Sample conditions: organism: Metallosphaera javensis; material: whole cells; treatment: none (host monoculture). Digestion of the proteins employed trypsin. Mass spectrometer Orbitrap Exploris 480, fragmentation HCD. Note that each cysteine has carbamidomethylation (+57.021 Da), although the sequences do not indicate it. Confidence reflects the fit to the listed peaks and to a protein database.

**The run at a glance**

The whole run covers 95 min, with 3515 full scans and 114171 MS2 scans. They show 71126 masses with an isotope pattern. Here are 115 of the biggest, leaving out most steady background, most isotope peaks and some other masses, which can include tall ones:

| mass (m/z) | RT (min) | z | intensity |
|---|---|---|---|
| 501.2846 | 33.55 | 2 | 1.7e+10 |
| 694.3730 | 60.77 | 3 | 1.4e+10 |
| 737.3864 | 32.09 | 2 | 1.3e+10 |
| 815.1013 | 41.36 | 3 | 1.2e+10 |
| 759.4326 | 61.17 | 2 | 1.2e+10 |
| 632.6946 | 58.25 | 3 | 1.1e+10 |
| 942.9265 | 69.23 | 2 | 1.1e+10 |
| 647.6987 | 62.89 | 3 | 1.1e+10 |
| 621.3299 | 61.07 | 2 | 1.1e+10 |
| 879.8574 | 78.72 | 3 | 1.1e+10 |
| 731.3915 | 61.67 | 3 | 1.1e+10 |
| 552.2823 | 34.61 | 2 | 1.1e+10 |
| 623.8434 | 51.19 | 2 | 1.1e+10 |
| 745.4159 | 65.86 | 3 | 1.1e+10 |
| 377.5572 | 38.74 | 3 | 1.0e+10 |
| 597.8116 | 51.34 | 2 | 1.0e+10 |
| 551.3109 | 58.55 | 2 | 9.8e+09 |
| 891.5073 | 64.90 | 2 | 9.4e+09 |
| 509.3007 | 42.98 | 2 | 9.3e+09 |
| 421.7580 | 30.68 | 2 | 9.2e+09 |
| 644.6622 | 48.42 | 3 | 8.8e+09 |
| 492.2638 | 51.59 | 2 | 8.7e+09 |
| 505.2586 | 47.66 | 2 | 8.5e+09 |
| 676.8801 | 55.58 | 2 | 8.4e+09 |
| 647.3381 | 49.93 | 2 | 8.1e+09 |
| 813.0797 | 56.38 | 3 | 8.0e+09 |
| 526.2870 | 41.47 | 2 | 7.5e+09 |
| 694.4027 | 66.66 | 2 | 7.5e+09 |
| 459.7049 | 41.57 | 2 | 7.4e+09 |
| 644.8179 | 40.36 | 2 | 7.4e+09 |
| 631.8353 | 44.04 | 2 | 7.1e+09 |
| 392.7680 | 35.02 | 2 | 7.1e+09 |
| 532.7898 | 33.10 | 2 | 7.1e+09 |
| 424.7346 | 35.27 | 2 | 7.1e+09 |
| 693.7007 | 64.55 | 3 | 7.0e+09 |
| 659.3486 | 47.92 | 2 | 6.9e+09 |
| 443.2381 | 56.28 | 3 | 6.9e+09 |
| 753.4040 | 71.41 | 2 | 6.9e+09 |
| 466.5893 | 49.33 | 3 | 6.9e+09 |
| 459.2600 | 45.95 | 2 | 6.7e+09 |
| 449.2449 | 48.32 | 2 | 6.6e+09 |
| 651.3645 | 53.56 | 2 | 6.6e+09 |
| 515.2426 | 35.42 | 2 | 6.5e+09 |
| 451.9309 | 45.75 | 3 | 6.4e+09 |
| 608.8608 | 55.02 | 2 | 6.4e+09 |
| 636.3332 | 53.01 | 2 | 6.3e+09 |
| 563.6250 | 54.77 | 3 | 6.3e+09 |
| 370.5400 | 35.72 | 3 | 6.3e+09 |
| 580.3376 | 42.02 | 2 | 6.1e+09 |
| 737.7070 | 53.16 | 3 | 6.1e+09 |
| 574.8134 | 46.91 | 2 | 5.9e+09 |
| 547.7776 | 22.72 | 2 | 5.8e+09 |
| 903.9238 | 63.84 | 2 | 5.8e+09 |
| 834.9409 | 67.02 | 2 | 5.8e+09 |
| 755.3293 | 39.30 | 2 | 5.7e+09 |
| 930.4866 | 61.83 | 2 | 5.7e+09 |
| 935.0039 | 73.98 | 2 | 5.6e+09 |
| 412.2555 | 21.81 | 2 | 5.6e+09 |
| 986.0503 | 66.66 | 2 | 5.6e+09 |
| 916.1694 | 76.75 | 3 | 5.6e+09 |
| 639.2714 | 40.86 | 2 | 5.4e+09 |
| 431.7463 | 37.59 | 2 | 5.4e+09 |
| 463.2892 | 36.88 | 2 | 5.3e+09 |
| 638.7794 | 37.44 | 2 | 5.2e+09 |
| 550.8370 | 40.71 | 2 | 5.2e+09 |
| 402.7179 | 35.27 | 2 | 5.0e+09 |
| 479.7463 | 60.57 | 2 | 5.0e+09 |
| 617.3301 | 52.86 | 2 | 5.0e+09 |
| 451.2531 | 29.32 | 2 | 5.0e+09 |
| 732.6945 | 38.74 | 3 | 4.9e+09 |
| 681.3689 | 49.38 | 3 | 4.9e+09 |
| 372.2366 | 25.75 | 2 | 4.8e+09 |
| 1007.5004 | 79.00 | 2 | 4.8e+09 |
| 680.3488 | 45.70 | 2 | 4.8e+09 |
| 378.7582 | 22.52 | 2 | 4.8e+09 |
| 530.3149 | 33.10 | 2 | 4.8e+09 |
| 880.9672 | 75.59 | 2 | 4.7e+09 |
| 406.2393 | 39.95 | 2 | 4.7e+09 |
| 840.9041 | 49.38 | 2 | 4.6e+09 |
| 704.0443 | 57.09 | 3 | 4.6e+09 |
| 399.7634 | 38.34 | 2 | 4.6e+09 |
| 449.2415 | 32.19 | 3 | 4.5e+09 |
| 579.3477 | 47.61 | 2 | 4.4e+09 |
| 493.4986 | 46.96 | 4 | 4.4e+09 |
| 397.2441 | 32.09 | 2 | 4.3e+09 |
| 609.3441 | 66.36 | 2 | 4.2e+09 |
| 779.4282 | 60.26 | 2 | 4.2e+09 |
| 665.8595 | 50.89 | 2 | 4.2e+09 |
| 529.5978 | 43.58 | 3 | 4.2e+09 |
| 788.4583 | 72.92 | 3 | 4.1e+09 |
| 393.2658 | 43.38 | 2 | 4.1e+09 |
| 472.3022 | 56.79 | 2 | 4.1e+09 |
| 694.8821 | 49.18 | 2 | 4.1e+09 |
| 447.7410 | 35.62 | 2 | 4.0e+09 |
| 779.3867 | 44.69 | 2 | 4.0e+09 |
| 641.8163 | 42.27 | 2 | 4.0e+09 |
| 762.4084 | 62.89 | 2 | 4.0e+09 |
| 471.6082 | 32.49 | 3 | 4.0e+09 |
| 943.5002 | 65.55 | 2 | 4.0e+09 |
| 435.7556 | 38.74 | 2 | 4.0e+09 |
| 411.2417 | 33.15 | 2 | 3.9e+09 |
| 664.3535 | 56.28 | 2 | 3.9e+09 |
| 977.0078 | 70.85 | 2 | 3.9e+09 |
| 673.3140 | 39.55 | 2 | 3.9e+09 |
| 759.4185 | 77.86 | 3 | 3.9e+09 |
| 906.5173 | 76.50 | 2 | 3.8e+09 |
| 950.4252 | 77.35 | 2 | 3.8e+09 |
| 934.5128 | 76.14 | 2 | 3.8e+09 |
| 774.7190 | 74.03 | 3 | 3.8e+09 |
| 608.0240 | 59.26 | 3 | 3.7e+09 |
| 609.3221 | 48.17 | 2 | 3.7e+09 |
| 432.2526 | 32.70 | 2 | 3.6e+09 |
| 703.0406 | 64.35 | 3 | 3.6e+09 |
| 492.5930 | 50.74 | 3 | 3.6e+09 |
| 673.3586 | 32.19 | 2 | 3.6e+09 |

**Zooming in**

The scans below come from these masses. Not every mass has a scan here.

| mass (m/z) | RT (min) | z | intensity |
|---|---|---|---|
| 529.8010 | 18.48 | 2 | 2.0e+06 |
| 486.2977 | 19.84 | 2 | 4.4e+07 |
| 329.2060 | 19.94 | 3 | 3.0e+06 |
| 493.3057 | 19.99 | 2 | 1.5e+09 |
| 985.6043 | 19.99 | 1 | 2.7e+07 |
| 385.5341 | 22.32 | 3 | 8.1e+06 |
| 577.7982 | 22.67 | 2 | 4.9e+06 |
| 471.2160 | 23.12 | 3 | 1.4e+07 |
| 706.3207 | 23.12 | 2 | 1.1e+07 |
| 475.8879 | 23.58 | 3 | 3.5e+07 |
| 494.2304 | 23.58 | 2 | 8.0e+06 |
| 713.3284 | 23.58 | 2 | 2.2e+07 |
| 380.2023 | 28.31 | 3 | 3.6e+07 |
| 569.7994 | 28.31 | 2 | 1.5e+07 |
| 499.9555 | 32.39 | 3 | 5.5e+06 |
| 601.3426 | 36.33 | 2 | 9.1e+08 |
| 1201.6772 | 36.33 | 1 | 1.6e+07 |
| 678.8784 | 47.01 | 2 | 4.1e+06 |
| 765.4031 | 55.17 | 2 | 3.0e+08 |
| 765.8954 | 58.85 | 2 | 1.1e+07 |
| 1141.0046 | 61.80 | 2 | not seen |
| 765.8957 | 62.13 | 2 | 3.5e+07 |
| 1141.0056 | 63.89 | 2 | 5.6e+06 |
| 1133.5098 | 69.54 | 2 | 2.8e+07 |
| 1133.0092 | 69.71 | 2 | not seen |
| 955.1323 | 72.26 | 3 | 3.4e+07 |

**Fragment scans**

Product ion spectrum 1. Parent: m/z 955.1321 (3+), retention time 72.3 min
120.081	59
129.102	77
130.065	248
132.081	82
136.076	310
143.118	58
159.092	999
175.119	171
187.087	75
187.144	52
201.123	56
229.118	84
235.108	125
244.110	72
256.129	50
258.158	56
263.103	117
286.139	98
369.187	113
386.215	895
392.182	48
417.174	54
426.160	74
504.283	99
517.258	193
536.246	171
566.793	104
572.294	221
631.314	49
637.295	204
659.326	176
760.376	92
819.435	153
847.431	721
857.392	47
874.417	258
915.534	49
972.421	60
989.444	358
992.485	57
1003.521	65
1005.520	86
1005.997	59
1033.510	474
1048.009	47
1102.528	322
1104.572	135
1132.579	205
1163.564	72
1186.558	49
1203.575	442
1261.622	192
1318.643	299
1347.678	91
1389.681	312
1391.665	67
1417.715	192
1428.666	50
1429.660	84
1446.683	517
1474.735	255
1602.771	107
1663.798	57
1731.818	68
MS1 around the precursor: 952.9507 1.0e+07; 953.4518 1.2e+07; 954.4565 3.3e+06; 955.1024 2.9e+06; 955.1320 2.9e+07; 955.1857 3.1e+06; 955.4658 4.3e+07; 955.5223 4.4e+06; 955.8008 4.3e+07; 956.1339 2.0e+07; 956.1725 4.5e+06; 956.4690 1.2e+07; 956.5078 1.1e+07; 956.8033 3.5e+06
Ion assignments:
136.076	Imm-Y
159.092	Imm-W
175.119	y1
201.123	VE-CO internal
229.118	VE internal
244.110	GW internal
286.139	VEG internal
369.187	y3-NH3
386.215	y3
517.258	b8 2+
536.246	b4
566.793	b9 2+
572.294	y4
631.314	b10 2+
637.295	b5
659.326	y5
760.376	y6
819.435	a7
847.431	b7
857.392	y7-NH3
874.417	y7
972.421	y8-NH3
989.444	y8
1005.520	a8
1033.510	b8
1102.528	y9
1132.579	b9
1186.558	y10-NH3
1203.575	y10
1261.622	b10
1318.643	b11
1417.715	b12
1428.666	y12-H2O
1429.660	y12-NH3
1446.683	y12
1474.735	b13
1602.771	y14
1731.818	y15
Top candidate: RYTDTPIWVEGVGWTLDNTSWPNR
Estimated probability: 99%

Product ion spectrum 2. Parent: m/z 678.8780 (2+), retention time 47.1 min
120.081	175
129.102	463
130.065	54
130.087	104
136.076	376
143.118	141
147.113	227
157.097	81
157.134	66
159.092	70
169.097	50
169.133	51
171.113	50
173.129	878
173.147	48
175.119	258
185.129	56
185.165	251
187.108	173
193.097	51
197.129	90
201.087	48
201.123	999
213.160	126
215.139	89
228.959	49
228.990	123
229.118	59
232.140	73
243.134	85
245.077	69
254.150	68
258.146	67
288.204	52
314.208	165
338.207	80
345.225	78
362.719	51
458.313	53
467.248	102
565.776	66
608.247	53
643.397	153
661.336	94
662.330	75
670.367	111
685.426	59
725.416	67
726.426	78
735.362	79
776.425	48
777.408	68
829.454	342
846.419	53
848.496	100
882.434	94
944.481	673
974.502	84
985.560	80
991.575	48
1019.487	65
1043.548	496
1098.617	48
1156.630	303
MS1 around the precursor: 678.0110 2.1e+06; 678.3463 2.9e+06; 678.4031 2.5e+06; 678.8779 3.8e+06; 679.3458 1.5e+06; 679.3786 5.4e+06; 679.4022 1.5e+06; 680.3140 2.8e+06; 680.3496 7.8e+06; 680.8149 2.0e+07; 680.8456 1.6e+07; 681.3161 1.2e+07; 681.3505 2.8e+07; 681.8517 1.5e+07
Ion assignments:
143.118	LG-CO internal
171.113	LG internal
173.129	a2
175.119	y1
185.165	VI-CO internal
201.123	b2
213.160	VI internal
232.140	y2
314.208	b3
345.225	y3
458.313	y4
670.367	precursor-NH3 2+
829.454	y8
944.481	y9
1043.548	y10
1156.630	y11
Top candidate: TVIVDGEGQILGR
Estimated probability: 99%

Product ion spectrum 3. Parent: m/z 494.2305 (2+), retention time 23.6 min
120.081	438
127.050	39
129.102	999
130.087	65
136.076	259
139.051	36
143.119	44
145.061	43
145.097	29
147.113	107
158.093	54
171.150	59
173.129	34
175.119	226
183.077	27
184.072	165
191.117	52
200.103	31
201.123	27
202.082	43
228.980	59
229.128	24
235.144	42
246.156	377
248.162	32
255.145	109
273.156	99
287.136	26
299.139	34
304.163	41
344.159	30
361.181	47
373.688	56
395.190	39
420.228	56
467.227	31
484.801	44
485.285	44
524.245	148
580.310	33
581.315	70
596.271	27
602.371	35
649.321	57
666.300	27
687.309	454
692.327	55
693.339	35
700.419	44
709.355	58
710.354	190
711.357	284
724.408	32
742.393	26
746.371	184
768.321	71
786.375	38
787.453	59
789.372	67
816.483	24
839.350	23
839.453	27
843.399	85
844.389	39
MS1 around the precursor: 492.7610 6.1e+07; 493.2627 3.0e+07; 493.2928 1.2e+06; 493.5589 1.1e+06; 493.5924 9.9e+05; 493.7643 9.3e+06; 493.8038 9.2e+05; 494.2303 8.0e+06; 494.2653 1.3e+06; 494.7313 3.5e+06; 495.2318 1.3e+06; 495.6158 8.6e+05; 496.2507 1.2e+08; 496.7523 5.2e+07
Ion assignments:
127.050	b2-H2O
136.076	Imm-Y
145.061	b2
158.093	y1-NH3
175.119	y1
184.072	b3-H2O
202.082	b3
229.128	y2-NH3
246.156	y2
344.159	y5 2+
361.181	y3
524.245	y4
687.309	y5
786.375	y6
843.399	y7
Top candidate: GSGVYYDAR
Estimated probability: 99%

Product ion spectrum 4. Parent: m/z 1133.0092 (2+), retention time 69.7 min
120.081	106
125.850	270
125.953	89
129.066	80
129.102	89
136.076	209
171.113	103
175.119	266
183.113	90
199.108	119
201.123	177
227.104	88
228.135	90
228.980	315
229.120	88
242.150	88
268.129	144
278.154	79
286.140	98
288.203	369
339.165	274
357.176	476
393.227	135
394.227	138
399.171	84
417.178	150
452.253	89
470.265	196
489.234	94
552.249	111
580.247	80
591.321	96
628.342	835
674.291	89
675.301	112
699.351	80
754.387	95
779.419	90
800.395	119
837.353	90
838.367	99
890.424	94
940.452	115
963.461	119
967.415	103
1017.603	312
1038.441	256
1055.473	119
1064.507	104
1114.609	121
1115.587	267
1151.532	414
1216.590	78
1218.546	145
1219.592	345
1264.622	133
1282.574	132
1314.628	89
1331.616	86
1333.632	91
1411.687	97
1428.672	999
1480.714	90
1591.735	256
Ion assignments:
129.066	b2
129.102	y1-H2O
136.076	Imm-Y
268.129	PTS-H2O internal
278.154	y2
286.140	PTS internal
489.234	PLYD internal
580.247	PTSMY internal
591.321	y5
674.291	b7
675.301	PLYDAD internal
754.387	y6
837.353	b8
940.452	y8
1038.441	y9-NH3
1055.473	y9
1218.546	y10
1331.616	y11
1428.672	y12
1591.735	y13
Top candidate: GAEPTSMYPLYDADYEAIMK
Estimated probability: 99%

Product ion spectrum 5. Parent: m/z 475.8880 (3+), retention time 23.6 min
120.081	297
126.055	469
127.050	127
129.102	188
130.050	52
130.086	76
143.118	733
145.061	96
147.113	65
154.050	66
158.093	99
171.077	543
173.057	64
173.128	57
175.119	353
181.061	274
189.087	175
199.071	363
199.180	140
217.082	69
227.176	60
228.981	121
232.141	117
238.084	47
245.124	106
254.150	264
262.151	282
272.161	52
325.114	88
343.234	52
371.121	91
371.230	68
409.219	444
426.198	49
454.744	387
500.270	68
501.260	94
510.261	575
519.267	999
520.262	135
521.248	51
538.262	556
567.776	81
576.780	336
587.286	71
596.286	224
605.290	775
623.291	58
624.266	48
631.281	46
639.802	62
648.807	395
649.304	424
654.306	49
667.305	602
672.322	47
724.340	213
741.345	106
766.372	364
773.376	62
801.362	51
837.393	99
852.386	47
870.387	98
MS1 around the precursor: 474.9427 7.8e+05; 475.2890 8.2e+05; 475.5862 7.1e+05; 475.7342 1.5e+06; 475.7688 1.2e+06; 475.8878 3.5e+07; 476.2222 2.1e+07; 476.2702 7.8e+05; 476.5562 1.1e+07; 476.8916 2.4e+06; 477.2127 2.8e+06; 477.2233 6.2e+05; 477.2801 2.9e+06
Ion assignments:
120.081	Imm-F
127.050	SG-H2O internal
145.061	SG internal
158.093	y1-NH3
173.057	GD internal
175.119	y1
189.087	a2
199.071	b2-H2O
217.082	b2
245.124	y2-NH3
254.150	EK[Methyl]-H2O internal
262.151	y2
272.161	EK[Methyl] internal
371.121	b4-H2O
371.230	EK[Methyl]V internal
409.219	y3
454.744	y7 2+
500.270	EK[Methyl]VE internal
510.261	y8-H2O 2+
519.267	y8 2+
538.262	y4
567.776	y9-H2O 2+
576.780	y9 2+
596.286	y10-H2O 2+
605.290	y10 2+
639.802	y11-H2O 2+
648.807	y11 2+
649.304	y11 2+ isotope
667.305	y5
741.345	b7-H2O
766.372	y6
870.387	b8-H2O
Top candidate: ESGDEK[Methyl]VEEFSR
Estimated probability: 85%
Other contenders: other (prob. 15%)

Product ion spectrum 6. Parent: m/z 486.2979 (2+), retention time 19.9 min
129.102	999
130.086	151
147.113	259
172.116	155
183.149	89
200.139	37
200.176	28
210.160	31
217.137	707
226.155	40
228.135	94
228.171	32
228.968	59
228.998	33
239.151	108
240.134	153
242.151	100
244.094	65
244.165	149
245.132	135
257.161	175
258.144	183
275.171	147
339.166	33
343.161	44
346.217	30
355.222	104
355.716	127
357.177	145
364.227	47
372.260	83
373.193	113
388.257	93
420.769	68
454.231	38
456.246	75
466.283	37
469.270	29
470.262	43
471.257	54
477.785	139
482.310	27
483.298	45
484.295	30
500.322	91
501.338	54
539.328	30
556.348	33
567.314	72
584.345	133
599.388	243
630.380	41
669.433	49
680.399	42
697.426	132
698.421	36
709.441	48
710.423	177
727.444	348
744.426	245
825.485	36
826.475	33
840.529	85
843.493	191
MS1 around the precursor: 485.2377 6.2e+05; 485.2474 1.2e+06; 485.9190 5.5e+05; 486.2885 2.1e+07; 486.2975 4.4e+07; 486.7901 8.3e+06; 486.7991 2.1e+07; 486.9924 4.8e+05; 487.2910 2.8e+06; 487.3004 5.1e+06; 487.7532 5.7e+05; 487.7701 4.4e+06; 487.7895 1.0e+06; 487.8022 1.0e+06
Ion assignments:
129.102	y1-H2O
130.086	y1-NH3
147.113	y1
200.176	a2
210.160	b2-H2O
228.171	b2
257.161	y2-H2O
258.144	y2-NH3
275.171	y2
339.166	NEL-H2O internal
343.161	VNE internal
357.177	NEL internal
388.257	y3
454.231	b4-NH3
456.246	VNEL internal
470.262	NELI internal
471.257	b4
477.785	precursor-NH3 2+
501.338	y4
556.348	a5
567.314	b5-NH3
584.345	b5
630.380	y5
669.433	a6
680.399	b6-NH3
697.426	b6
744.426	y6
825.485	b7
826.475	y7-NH3
843.493	y7
Top candidate: KVNELIQK
Estimated probability: 99%
Another precursor seems to contribute: MLQVQKPK, 2+, precursor 486.29. Ions: y2 244.165, b2 245.132, y3 372.260, b3 373.193, y4 500.322, y5 599.388, y6 727.444, y7 840.529

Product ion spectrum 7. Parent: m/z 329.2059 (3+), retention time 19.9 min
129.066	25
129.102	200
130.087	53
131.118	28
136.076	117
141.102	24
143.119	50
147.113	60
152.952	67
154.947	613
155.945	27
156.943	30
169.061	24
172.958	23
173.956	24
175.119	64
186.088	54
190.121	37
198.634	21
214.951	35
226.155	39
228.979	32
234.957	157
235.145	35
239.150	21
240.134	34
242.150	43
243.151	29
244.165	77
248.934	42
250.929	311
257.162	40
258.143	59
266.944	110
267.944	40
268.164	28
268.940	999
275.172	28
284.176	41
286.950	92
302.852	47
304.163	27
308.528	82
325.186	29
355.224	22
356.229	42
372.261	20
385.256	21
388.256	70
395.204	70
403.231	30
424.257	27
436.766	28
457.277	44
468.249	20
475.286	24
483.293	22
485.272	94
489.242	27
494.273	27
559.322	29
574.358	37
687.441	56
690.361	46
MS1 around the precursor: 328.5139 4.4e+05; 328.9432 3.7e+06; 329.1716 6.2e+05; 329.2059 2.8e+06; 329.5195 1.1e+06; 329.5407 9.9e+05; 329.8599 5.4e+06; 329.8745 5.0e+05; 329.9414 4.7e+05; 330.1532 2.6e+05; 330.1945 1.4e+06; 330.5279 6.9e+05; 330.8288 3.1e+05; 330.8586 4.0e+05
Ion assignments:
129.102	y1-H2O
130.087	y1-NH3
147.113	y1
257.162	y2-H2O
258.143	y2-NH3
275.172	y2
356.229	b3
388.256	y3
457.277	a4
468.249	b4-NH3
485.272	b4
Top candidate: K[Methyl]VNELIQK
Estimated probability: 35%
Other contenders: other (prob. 65%)

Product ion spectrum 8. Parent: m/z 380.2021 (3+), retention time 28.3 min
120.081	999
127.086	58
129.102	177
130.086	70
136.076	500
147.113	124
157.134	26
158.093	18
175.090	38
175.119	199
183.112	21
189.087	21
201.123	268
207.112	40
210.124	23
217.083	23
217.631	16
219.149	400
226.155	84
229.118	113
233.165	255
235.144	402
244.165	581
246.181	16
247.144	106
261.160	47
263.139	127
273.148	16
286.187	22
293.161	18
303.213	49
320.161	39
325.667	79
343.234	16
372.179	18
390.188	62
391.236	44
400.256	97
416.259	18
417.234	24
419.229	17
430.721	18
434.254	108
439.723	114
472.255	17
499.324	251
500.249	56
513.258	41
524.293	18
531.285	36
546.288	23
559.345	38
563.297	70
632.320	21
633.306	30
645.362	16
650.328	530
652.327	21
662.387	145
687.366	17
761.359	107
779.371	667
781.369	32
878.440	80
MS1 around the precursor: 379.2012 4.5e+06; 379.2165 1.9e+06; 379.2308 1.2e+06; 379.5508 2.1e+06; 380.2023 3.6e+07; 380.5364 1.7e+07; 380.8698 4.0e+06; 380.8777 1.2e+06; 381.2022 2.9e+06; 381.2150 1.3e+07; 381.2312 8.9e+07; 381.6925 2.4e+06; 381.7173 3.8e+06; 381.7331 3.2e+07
Ion assignments:
120.081	Imm-F
158.093	y1-NH3
175.119	y1
189.087	ES-CO internal
201.123	VE-CO internal
217.083	ES internal
217.631	y3 2+
219.149	FV-CO internal
229.118	VE internal
233.165	a2
247.144	FV internal
261.160	b2
273.148	y4-H2O 2+
286.187	y2-NH3
303.213	y2
325.667	y5 2+
390.188	y6 2+
430.721	y7-H2O 2+
434.254	y3
439.723	y7 2+
513.258	y8 2+
563.297	y4
632.320	y5-H2O
633.306	y5-NH3
650.328	y5
761.359	y6-H2O
779.371	y6
878.440	y7
Top candidate: LFVESEMKR
Estimated probability: 99%

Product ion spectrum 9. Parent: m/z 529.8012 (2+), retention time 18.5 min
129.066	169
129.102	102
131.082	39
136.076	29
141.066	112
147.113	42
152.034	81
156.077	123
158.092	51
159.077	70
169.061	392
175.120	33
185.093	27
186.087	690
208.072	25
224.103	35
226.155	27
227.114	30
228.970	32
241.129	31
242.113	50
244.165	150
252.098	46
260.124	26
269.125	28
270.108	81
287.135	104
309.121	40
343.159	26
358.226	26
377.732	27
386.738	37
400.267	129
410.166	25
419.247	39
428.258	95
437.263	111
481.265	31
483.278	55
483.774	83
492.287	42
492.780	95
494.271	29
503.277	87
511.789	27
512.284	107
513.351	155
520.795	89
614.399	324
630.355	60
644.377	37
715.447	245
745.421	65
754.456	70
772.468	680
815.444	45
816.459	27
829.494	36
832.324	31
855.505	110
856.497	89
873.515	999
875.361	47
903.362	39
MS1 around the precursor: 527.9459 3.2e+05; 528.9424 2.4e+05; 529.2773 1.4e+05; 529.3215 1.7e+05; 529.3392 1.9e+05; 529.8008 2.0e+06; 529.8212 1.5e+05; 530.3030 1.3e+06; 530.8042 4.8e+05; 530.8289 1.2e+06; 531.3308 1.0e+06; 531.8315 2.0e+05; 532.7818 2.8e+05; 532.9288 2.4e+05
Ion assignments:
129.102	y1-H2O
131.082	TG-CO internal
141.066	TG-H2O internal
147.113	y1
158.092	a2
159.077	TG internal
169.061	b2-NH3
186.087	b2
226.155	y2-H2O
242.113	TGT-H2O internal
244.165	y2
260.124	TGT internal
269.125	b3-H2O
270.108	b3-NH3
287.135	b3
358.226	y6 2+
377.732	y7-H2O 2+
386.738	y7 2+
400.267	y3
428.258	y8-H2O 2+
437.263	y8 2+
492.287	y9-H2O 2+
492.780	y9-NH3 2+
513.351	y4
520.795	precursor-H2O 2+
614.399	y5
715.447	y6
754.456	y7-H2O
772.468	y7
815.444	b8
855.505	y8-H2O
856.497	y8-NH3
873.515	y8
Top candidate: GQTGTTIRPK
Estimated probability: 99%

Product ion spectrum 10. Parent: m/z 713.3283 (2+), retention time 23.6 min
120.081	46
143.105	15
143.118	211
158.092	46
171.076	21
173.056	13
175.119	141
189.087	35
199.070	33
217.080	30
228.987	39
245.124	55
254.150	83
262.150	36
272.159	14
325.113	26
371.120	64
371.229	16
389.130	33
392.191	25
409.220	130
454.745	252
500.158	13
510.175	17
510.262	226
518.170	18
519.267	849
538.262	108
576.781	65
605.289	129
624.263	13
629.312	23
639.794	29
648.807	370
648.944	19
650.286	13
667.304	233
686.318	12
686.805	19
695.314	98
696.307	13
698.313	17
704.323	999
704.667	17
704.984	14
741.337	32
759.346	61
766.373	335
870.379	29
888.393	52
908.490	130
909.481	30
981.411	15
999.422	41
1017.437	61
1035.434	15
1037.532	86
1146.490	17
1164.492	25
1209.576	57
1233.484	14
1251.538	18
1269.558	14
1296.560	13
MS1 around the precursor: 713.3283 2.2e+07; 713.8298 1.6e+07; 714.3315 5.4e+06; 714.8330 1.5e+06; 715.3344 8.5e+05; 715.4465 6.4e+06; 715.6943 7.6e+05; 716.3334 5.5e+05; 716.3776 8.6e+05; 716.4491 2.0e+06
The same neutral mass as scan 5, in a different charge state and at about the same time. Recurring here: scan 5's y4, y5, y6, y7 2+, y8 2+, y9 2+, y10 2+ and y11 2+.
Ion assignments:
120.081	Imm-F
158.092	y1-NH3
173.056	GD internal
175.119	y1
189.087	a2
199.070	b2-H2O
217.080	b2
245.124	y2-NH3
254.150	EK[Methyl]-H2O internal
262.150	y2
272.159	EK[Methyl] internal
371.120	b4-H2O
371.229	EK[Methyl]V internal
389.130	b4
392.191	y3-NH3
409.220	y3
454.745	y7 2+
500.158	b5-H2O
510.262	y8-H2O 2+
518.170	b5
519.267	y8 2+
538.262	y4
576.781	y9 2+
605.289	y10 2+
639.794	y11-H2O 2+
648.807	y11 2+
667.304	y5
704.323	precursor-H2O 2+
741.337	b7-H2O
759.346	b7
766.373	y6
870.379	b8-H2O
888.393	b8
908.490	y7
999.422	b9-H2O
1017.437	b9
1037.532	y8
1146.490	b10-H2O
1209.576	y10
1251.538	b11
Top candidate: ESGDEK[Methyl]VEEFSR
Estimated probability: 90%

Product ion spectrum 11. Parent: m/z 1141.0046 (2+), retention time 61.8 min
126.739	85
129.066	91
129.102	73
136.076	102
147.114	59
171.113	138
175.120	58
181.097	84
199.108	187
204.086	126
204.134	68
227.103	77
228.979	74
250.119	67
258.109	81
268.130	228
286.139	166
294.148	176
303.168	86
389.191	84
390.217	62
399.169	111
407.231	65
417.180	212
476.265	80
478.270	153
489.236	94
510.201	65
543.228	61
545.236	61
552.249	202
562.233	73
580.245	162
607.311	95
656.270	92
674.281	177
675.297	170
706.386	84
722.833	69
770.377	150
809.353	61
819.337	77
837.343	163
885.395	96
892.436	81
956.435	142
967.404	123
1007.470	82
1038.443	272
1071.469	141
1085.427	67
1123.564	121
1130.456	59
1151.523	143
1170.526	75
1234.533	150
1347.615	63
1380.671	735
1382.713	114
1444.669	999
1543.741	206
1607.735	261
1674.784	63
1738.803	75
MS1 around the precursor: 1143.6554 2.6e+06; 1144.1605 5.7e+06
Relative to scan 4, the neutral mass is about 15.99 Da heavier. Recurring here: that scan's b2, b7 and b8. Moved by the same mass: scan 4's y2 to 294.148, y5 to 607.311, y6 to 770.377, y8 to 956.435, y9 to 1071.469.
Ion assignments:
129.066	b2
129.102	y1-H2O
136.076	Imm-Y
147.114	y1
258.109	b3
268.130	PTS-H2O internal
286.139	PTS internal
294.148	y2
407.231	y3
417.180	PTSM internal
478.270	y4
489.236	PLYD internal
580.245	PTSMY internal
607.311	y5
656.270	b7-H2O
674.281	b7
675.297	PLYDAD internal
722.833	y12 2+
770.377	y6
809.353	a8
819.337	b8-H2O
837.343	b8
885.395	y7
956.435	y8
1007.470	y9-CH4SO
1071.469	y9
1170.526	y10-CH4SO
1234.533	y10
1347.615	y11
1380.671	y12-CH4SO
1444.669	y12
1543.741	y13-CH4SO
1607.735	y13
1674.784	y14-CH4SO
Top candidate: GAEPTSMYPLYDADYEAIM[Oxidation]K
Estimated probability: 99%

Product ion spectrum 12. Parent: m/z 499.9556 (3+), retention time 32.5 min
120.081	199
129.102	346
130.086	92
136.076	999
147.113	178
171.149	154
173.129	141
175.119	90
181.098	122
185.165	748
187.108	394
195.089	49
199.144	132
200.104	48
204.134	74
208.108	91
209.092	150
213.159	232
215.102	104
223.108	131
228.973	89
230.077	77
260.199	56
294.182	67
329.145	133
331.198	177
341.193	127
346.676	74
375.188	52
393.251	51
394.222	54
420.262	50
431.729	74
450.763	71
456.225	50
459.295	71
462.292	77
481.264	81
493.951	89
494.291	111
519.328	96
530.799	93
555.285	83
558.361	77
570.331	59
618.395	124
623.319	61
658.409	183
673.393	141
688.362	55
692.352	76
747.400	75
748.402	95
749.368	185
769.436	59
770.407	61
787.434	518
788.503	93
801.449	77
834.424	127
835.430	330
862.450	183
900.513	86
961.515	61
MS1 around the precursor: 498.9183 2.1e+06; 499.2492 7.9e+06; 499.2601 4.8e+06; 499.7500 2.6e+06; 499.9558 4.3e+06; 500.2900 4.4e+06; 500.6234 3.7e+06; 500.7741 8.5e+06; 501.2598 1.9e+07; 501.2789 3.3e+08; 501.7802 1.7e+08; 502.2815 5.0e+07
Ion assignments:
129.102	y1-H2O
130.086	y1-NH3
147.113	y1
187.108	y2-NH3
204.134	y2
208.108	b2-H2O
209.092	b2-NH3
341.193	y3
346.676	y6 2+
375.188	y7 2+
420.262	b4-H2O
431.729	y8 2+
456.225	y4
481.264	y9 2+
493.951	precursor-H2O 3+
519.328	b5-H2O
530.799	y10 2+
555.285	y5
570.331	b11-H2O 2+
618.395	b6-H2O
692.352	y6
749.368	y7
788.503	b8-H2O
862.450	y8
961.515	y9
Top candidate: QPIVVVLGHVDHGK
Estimated probability: 99%

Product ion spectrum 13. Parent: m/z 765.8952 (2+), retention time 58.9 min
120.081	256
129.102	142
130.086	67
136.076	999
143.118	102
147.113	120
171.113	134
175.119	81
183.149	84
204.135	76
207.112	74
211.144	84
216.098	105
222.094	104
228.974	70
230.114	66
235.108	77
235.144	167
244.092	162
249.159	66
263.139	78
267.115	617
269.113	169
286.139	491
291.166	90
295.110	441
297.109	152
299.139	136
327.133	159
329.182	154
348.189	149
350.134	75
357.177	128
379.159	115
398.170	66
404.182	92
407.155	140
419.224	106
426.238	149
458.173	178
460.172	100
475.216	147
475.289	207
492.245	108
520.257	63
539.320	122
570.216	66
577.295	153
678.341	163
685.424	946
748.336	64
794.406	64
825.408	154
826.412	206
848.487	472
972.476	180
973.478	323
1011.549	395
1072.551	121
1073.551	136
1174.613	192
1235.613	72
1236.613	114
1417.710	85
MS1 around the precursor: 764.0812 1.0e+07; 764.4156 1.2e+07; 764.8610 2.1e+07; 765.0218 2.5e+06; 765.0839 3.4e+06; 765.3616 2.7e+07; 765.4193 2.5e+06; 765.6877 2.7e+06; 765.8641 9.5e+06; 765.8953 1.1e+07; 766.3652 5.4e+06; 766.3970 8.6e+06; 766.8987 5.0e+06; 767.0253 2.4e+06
Ion assignments:
129.102	y1-H2O
130.086	y1-NH3
136.076	Imm-Y
143.118	a2
147.113	y1
171.113	b2
244.092	GN[Deamidated]A internal
269.113	b3-NH3
286.139	b3
329.182	a4
350.134	N[Deamidated]AY internal
357.177	b4
398.170	AYY internal
407.155	GN[Deamidated]AY internal
475.289	y4
539.320	PLSQL internal
685.424	y6
848.487	y7
1011.549	y8
1174.613	y9
1417.710	y12
Top candidate: IGN[Deamidated]AYYYPLSQLK
Estimated probability: 99%

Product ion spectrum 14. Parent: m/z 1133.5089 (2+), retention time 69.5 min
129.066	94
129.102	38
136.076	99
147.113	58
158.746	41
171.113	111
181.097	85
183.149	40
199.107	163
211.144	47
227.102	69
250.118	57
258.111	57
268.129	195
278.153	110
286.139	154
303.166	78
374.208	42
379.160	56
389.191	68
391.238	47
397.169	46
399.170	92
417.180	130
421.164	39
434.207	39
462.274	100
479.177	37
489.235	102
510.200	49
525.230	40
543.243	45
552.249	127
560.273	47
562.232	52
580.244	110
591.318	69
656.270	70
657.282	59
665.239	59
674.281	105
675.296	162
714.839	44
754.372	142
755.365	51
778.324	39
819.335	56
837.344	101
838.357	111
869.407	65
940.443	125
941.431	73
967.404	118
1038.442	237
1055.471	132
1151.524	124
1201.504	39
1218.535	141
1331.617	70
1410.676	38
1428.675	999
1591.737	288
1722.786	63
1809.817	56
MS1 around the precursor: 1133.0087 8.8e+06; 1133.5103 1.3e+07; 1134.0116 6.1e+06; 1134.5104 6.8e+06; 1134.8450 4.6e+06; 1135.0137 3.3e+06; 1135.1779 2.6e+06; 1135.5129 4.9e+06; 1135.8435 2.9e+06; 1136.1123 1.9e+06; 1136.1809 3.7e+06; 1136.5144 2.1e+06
Ion assignments:
129.066	b2
129.102	y1-H2O
136.076	Imm-Y
147.113	y1
171.113	PT-CO internal
181.097	PT-H2O internal
183.149	PL-CO internal
199.107	PT internal
211.144	PL internal
227.102	EP internal
258.111	b3
268.129	PTS-H2O internal
278.153	y2
286.139	PTS internal
374.208	y3-NH3
391.238	y3
417.180	PTSM internal
462.274	y4
479.177	ADYE internal
489.235	PLYD internal
525.230	b6-H2O
543.243	b6
560.273	PLYDA internal
580.244	PTSMY internal
591.318	y5
656.270	b7-H2O
674.281	b7
675.296	PLYDAD internal
714.839	y12 2+
819.335	b8-H2O
837.344	b8
869.407	y7
940.443	y8
1038.442	y9-NH3
1055.471	y9
1201.504	y10-NH3
1218.535	y10
1331.617	y11
1428.675	y12
1591.737	y13
1722.786	y14
1809.817	y15
Top candidate: GAEPTSMYPLYDADYEAIMK as its M+1 isotope
Estimated probability: 99%

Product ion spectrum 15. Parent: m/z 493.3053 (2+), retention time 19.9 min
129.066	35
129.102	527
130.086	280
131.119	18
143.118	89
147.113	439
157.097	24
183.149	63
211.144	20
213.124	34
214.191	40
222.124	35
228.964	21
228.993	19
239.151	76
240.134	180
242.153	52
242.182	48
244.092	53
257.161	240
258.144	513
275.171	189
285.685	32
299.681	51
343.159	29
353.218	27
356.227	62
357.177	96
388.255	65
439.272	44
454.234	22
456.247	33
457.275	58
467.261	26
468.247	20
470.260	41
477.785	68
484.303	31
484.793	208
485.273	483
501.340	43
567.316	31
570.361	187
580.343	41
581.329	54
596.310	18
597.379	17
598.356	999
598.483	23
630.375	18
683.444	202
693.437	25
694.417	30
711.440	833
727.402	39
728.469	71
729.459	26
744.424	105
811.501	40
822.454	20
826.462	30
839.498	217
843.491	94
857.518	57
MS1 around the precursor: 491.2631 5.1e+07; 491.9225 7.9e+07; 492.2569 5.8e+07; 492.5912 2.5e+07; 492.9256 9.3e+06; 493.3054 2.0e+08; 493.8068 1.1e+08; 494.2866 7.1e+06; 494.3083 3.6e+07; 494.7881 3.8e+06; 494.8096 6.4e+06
Against scan 6, the neutral mass is about 14.01 Da heavier. Shared peaks include that scan's y1, y2, y3, y4, y6 and y7. Moved by the same mass: scan 6's b4 to 485.273, b5 to 598.356, b6 to 711.440, b7 to 839.498.
Ion assignments:
129.102	y1-H2O
130.086	y1-NH3
147.113	y1
214.191	a2
244.092	NE internal
257.161	y2-H2O
258.144	y2-NH3
275.171	y2
299.681	b5 2+
343.159	VNE internal
356.227	b3
357.177	NEL internal
388.255	y3
456.247	VNEL internal
457.275	a4
467.261	b4-H2O
468.247	b4-NH3
470.260	NELI internal
484.303	precursor-H2O 2+
484.793	precursor-NH3 2+
485.273	b4
501.340	y4
570.361	a5
580.343	b5-H2O
581.329	b5-NH3
598.356	b5
683.444	a6
694.417	b6-NH3
711.440	b6
727.402	y6-NH3
744.424	y6
811.501	a7
826.462	y7-NH3
839.498	b7
843.491	y7
Top candidate: K[Methyl]VNELIQK
Estimated probability: 90%

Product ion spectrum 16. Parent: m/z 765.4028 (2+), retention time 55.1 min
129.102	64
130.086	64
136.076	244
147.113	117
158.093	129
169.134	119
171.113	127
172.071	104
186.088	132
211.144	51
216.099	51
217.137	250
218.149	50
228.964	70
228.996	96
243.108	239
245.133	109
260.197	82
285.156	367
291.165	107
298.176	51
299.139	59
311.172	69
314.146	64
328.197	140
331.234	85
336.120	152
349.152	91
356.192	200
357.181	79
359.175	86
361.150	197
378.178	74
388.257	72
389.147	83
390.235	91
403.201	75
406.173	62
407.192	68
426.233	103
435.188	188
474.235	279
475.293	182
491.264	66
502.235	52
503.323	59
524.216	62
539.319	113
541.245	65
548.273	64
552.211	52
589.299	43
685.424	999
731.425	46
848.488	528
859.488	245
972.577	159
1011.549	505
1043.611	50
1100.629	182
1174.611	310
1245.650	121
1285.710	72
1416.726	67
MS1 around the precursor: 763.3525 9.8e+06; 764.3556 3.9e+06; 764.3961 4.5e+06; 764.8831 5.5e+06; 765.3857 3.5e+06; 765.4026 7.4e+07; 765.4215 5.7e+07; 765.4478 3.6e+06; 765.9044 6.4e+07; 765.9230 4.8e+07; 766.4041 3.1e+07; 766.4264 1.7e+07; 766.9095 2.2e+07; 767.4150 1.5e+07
Against scan 13, this peptide measures about 0.98 Da lighter. The peaks in common include that scan's b2, y1, y4, y6, y7, y8 and y9. Shifted by that mass: scan 13's b3 to 285.156, b4 to 356.192, y12 to 1416.726.
Ion assignments:
129.102	y1-H2O
130.086	y1-NH3
136.076	Imm-Y
147.113	y1
158.093	NA-CO internal
171.113	b2
172.071	GN internal
186.088	NA internal
211.144	PL internal
216.099	SQ internal
243.108	GNA internal
260.197	y2
285.156	b3
298.176	PLS internal
328.197	a4
349.152	NAY internal
356.192	b4
388.257	y3
406.173	GNAY internal
426.233	PLSQ internal
475.293	y4
502.235	b5-NH3
539.319	PLSQL internal
685.424	y6
848.488	y7
1011.549	y8
1174.611	y9
1245.650	y10
1416.726	y12
Top candidate: IGNAYYYPLSQLK
Estimated probability: 99%
Another precursor seems to contribute: IMNAGALGAEVIVSGK, 2+, precursor 765.42. Ions: b2 245.133, y3 291.165, b3 359.175, y4 390.235, y5 503.323, y7 731.425, y9 859.488, y10 972.577, y11 1043.611, y12 1100.629, y14 1285.710

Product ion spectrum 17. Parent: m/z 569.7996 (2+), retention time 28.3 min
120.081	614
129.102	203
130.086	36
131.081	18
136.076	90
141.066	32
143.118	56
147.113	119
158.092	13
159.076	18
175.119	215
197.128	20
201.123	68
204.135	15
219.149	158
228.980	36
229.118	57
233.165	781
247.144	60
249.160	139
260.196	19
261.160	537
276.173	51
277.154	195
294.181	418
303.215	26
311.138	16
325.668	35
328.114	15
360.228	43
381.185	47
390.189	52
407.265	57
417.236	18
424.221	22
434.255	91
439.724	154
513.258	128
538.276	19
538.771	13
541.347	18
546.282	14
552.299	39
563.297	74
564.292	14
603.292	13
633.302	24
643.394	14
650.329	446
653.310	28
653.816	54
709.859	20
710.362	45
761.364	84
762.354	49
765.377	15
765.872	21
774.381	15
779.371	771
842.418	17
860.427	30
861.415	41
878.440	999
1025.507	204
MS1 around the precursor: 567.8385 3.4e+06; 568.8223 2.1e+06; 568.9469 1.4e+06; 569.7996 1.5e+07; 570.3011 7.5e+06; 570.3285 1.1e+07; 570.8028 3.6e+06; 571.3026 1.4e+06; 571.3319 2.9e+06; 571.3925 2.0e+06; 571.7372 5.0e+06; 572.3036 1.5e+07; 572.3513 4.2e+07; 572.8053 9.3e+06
The same neutral mass as scan 8, at another charge and at about the same time. Recurring here: that scan's y4, y5, y5 2+, y6, y6 2+, y7, y7 2+ and y8 2+.
Ion assignments:
120.081	Imm-F
158.092	y1-NH3
175.119	y1
201.123	VE-CO internal
219.149	FV-CO internal
229.118	VE internal
233.165	a2
247.144	FV internal
261.160	b2
303.215	y2
325.668	y5 2+
360.228	b3
381.185	y6-H2O 2+
390.189	y6 2+
434.255	y3
439.724	y7 2+
513.258	y8 2+
563.297	y4
633.302	y5-NH3
650.329	y5
761.364	y6-H2O
779.371	y6
860.427	y7-H2O
861.415	y7-NH3
878.440	y7
1025.507	y8
Top candidate: LFVESEMKR
Estimated probability: 99%

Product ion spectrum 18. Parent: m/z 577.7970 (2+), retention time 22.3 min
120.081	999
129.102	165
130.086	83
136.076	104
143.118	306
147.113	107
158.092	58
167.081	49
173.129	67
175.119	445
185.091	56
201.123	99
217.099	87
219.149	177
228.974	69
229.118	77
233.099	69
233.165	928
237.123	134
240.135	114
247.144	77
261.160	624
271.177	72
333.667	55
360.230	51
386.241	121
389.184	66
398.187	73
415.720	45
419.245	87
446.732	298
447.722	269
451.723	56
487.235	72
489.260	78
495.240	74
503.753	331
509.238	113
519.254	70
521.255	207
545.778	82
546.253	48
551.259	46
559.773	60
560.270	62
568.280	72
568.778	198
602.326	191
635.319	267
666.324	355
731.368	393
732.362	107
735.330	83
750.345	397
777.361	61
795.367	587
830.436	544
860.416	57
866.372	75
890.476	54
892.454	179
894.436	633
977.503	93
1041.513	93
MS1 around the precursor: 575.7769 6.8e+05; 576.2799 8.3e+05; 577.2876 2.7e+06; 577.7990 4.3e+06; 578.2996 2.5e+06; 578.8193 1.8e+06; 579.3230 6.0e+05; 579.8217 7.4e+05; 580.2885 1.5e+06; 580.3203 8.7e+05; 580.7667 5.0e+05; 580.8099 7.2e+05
Compared with scan 17, this peptide measures about 15.99 Da heavier. The peaks in common include that scan's b2, b3 and y1. Shifted by that mass, divided by the ion's charge: scan 17's y5 to 666.324, y5 2+ to 333.667, y6 to 795.367, y6 2+ to 398.187, y7 to 894.436.
Ion assignments:
120.081	Imm-F
158.092	y1-NH3
175.119	y1
201.123	VE-CO internal
219.149	FV-CO internal
229.118	VE internal
233.165	a2
247.144	FV internal
261.160	b2
333.667	y5 2+
360.230	b3
389.184	y6-H2O 2+
398.187	y6 2+
415.720	y7-CH4SO 2+
447.722	y7 2+
489.260	y8-CH4SO 2+
521.255	y8 2+
602.326	y5-CH4SO
666.324	y5
731.368	y6-CH4SO
777.361	y6-H2O
795.367	y6
830.436	y7-CH4SO
894.436	y7
977.503	y8-CH4SO
1041.513	y8
Top candidate: LFVESEM[Oxidation]KR
Estimated probability: 99%

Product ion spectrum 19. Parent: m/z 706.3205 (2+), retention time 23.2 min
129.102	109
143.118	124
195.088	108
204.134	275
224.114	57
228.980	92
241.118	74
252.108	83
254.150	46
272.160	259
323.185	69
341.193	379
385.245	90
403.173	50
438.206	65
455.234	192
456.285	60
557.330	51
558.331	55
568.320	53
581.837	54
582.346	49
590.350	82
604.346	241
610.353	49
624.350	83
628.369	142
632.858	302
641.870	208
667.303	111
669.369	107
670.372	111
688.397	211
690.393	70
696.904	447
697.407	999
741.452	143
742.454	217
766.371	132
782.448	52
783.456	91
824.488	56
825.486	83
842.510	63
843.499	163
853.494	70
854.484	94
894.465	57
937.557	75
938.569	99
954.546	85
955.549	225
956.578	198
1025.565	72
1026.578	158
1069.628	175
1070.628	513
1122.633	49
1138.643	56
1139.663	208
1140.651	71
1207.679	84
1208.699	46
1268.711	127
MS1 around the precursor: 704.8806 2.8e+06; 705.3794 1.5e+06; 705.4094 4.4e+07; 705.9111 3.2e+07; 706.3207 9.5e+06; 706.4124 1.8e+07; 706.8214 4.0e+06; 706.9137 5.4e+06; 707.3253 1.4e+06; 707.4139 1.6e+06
Relative to scan 10, the neutral mass is about 14.02 Da lighter. The peaks in common include scan 10's y5 and y6. Moved by the same mass: that scan's y7 to 894.465.
Ion assignments:
667.303	y5
766.371	y6
894.465	y7
Top candidate: ESGDEKVEEFSR
Estimated probability: 90%

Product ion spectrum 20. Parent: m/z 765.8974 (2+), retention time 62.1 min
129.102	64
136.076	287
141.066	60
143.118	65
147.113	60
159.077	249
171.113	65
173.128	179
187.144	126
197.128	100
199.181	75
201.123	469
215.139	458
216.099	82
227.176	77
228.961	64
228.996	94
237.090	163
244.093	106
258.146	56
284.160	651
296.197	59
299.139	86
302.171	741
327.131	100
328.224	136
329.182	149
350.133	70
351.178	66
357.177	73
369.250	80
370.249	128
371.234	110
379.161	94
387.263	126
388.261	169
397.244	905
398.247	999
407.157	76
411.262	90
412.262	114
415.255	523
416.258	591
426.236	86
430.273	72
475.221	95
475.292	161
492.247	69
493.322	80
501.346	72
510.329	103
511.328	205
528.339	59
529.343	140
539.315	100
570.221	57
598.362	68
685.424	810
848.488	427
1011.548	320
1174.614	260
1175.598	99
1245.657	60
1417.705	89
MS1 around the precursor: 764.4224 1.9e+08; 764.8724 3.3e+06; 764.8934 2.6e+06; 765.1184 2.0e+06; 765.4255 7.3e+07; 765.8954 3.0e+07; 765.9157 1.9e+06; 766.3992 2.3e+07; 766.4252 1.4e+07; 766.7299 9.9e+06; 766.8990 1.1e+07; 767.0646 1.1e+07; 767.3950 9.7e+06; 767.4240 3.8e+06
The same precursor as scan 13, but 3 min later. Shared peaks include that scan's b4, y1, y4, y6, y7, y8, y9 and y12.
Ion assignments:
129.102	y1-H2O
136.076	Imm-Y
143.118	a2
147.113	y1
171.113	b2
244.093	GN[Deamidated]A internal
258.146	a3
329.182	a4
350.133	N[Deamidated]AY internal
357.177	b4
371.234	y3-NH3
388.261	y3
407.157	GN[Deamidated]AY internal
426.236	PLSQ internal
475.292	y4
685.424	y6
848.488	y7
1011.548	y8
1174.614	y9
1245.657	y10
1417.705	y12
Top candidate: IGN[Deamidated]AYYYPLSQLK
Estimated probability: 99%

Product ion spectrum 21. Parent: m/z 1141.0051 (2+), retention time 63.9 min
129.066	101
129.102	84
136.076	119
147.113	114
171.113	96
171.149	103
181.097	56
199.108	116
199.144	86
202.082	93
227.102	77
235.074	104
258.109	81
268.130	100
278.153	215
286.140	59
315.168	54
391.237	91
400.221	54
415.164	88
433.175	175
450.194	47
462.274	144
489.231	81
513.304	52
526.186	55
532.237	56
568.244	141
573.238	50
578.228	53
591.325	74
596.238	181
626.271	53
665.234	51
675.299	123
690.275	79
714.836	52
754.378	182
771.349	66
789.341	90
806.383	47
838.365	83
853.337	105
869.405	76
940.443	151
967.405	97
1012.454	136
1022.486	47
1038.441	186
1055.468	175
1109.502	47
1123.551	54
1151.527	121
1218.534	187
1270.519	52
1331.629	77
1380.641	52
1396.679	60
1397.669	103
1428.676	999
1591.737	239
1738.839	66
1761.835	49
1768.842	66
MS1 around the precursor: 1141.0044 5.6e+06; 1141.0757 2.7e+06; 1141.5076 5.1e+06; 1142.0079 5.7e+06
Same precursor as scan 11, but 2 min later. A modification may sit on another residue here, which would move the fragments between the two sites. Recurring here: that scan's b2, b3 and y1.
Ion assignments:
129.066	b2
129.102	y1-H2O
136.076	Imm-Y
147.113	y1
171.113	PT-CO internal
181.097	PT-H2O internal
199.108	PT internal
227.102	EP internal
235.074	SM[Oxidation] internal
258.109	b3
268.130	PTS-H2O internal
278.153	y2
286.140	PTS internal
391.237	y3
433.175	PTSM[Oxidation] internal
462.274	y4
489.231	PLYD internal
596.238	PTSM[Oxidation]Y internal
675.299	PLYDAD internal
690.275	b7
714.836	y12 2+
754.378	y6
789.341	b8-CH4SO
853.337	b8
869.405	y7
940.443	y8
1012.454	y17 2+
1038.441	y9-NH3
1055.468	y9
1218.534	y10
1331.629	y11
1428.676	y12
1591.737	y13
Top candidate: GAEPTSM[Oxidation]YPLYDADYEAIMK
Estimated probability: 99%

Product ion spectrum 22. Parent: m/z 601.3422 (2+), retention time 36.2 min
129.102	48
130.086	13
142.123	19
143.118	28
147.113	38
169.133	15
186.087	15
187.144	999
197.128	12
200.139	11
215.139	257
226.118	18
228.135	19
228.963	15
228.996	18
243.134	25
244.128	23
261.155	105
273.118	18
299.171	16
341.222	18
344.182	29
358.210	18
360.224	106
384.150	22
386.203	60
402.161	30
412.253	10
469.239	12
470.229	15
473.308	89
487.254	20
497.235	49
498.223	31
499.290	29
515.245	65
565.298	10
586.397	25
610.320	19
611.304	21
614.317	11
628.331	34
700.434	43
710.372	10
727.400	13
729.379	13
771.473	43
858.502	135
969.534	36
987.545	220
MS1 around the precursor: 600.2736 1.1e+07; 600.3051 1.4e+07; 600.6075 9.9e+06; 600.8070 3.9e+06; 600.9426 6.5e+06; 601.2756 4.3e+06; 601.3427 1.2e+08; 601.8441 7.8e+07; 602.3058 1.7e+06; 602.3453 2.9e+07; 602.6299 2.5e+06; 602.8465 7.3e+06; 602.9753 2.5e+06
Ion assignments:
129.102	y1-H2O
130.086	y1-NH3
147.113	y1
186.087	AN internal
187.144	a2
197.128	b2-H2O
200.139	NI-CO internal
215.139	b2
228.135	NI internal
243.134	LE internal
244.128	y2-NH3
261.155	y2
273.118	SAN internal
299.171	ANI internal
344.182	b3
360.224	y3
386.203	SANI internal
402.161	ESAN internal
412.253	ANII internal
473.308	y4
586.397	y5
700.434	y6
729.379	b7
771.473	y7
858.502	y8
969.534	y9-H2O
987.545	y9
Top candidate: TLESANIIVNK
Estimated probability: 99%

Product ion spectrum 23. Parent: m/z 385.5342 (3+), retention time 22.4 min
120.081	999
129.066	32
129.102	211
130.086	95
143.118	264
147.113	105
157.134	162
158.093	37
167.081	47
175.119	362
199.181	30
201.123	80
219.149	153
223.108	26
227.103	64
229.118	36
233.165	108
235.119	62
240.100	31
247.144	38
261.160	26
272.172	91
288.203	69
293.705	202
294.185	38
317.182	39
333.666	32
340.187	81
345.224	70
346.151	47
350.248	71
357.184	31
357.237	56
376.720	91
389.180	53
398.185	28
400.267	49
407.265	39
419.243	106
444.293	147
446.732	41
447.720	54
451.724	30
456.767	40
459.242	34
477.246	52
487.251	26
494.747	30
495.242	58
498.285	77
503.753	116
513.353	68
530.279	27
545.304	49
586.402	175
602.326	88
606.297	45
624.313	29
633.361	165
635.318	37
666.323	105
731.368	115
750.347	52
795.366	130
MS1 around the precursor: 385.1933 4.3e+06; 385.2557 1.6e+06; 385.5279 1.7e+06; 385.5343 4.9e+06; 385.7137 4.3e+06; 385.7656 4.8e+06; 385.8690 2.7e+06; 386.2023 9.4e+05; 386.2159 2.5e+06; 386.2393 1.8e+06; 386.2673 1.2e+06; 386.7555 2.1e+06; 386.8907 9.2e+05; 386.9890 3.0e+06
Same neutral mass as scan 18, at another charge and at about the same time. Shared peaks include that scan's b2, y1, y5, y5 2+, y6, y6 2+ and y7 2+.
Ion assignments:
120.081	Imm-F
158.093	y1-NH3
175.119	y1
233.165	a2
261.160	b2
333.666	y5 2+
389.180	y6-H2O 2+
398.185	y6 2+
447.720	y7 2+
602.326	y5-CH4SO
666.323	y5
731.368	y6-CH4SO
795.366	y6
Top candidate: LFVESEM[Oxidation]KR
Estimated probability: 98%

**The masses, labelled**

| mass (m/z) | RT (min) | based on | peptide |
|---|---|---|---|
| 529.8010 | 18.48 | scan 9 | GQTGTTIRPK |
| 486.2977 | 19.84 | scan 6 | KVNELIQK |
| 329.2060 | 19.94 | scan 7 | K[Methyl]VNELIQK (only a guess) |
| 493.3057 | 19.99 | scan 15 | K[Methyl]VNELIQK |
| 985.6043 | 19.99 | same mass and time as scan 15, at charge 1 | K[Methyl]VNELIQK |
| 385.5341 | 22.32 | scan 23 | LFVESEM[Oxidation]KR |
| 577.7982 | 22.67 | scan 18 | LFVESEM[Oxidation]KR |
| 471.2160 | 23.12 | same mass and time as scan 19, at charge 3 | ESGDEKVEEFSR |
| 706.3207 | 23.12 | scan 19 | ESGDEKVEEFSR |
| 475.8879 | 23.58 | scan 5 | ESGDEK[Methyl]VEEFSR |
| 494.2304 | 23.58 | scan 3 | GSGVYYDAR |
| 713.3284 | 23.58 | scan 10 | ESGDEK[Methyl]VEEFSR |
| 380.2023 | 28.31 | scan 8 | LFVESEMKR |
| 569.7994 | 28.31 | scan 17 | LFVESEMKR |
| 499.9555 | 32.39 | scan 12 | QPIVVVLGHVDHGK |
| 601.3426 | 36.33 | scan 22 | TLESANIIVNK |
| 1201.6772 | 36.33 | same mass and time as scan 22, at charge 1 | TLESANIIVNK |
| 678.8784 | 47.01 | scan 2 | TVIVDGEGQILGR |
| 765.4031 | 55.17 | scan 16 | IGNAYYYPLSQLK |
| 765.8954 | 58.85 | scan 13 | IGN[Deamidated]AYYYPLSQLK |
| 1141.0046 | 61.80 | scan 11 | GAEPTSMYPLYDADYEAIM[Oxidation]K |
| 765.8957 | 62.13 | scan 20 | IGN[Deamidated]AYYYPLSQLK |
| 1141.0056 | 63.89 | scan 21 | GAEPTSM[Oxidation]YPLYDADYEAIMK |
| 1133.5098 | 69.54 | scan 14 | GAEPTSMYPLYDADYEAIMK as its M+1 isotope |
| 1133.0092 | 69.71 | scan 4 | GAEPTSMYPLYDADYEAIMK |
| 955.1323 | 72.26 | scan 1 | RYTDTPIWVEGVGWTLDNTSWPNR |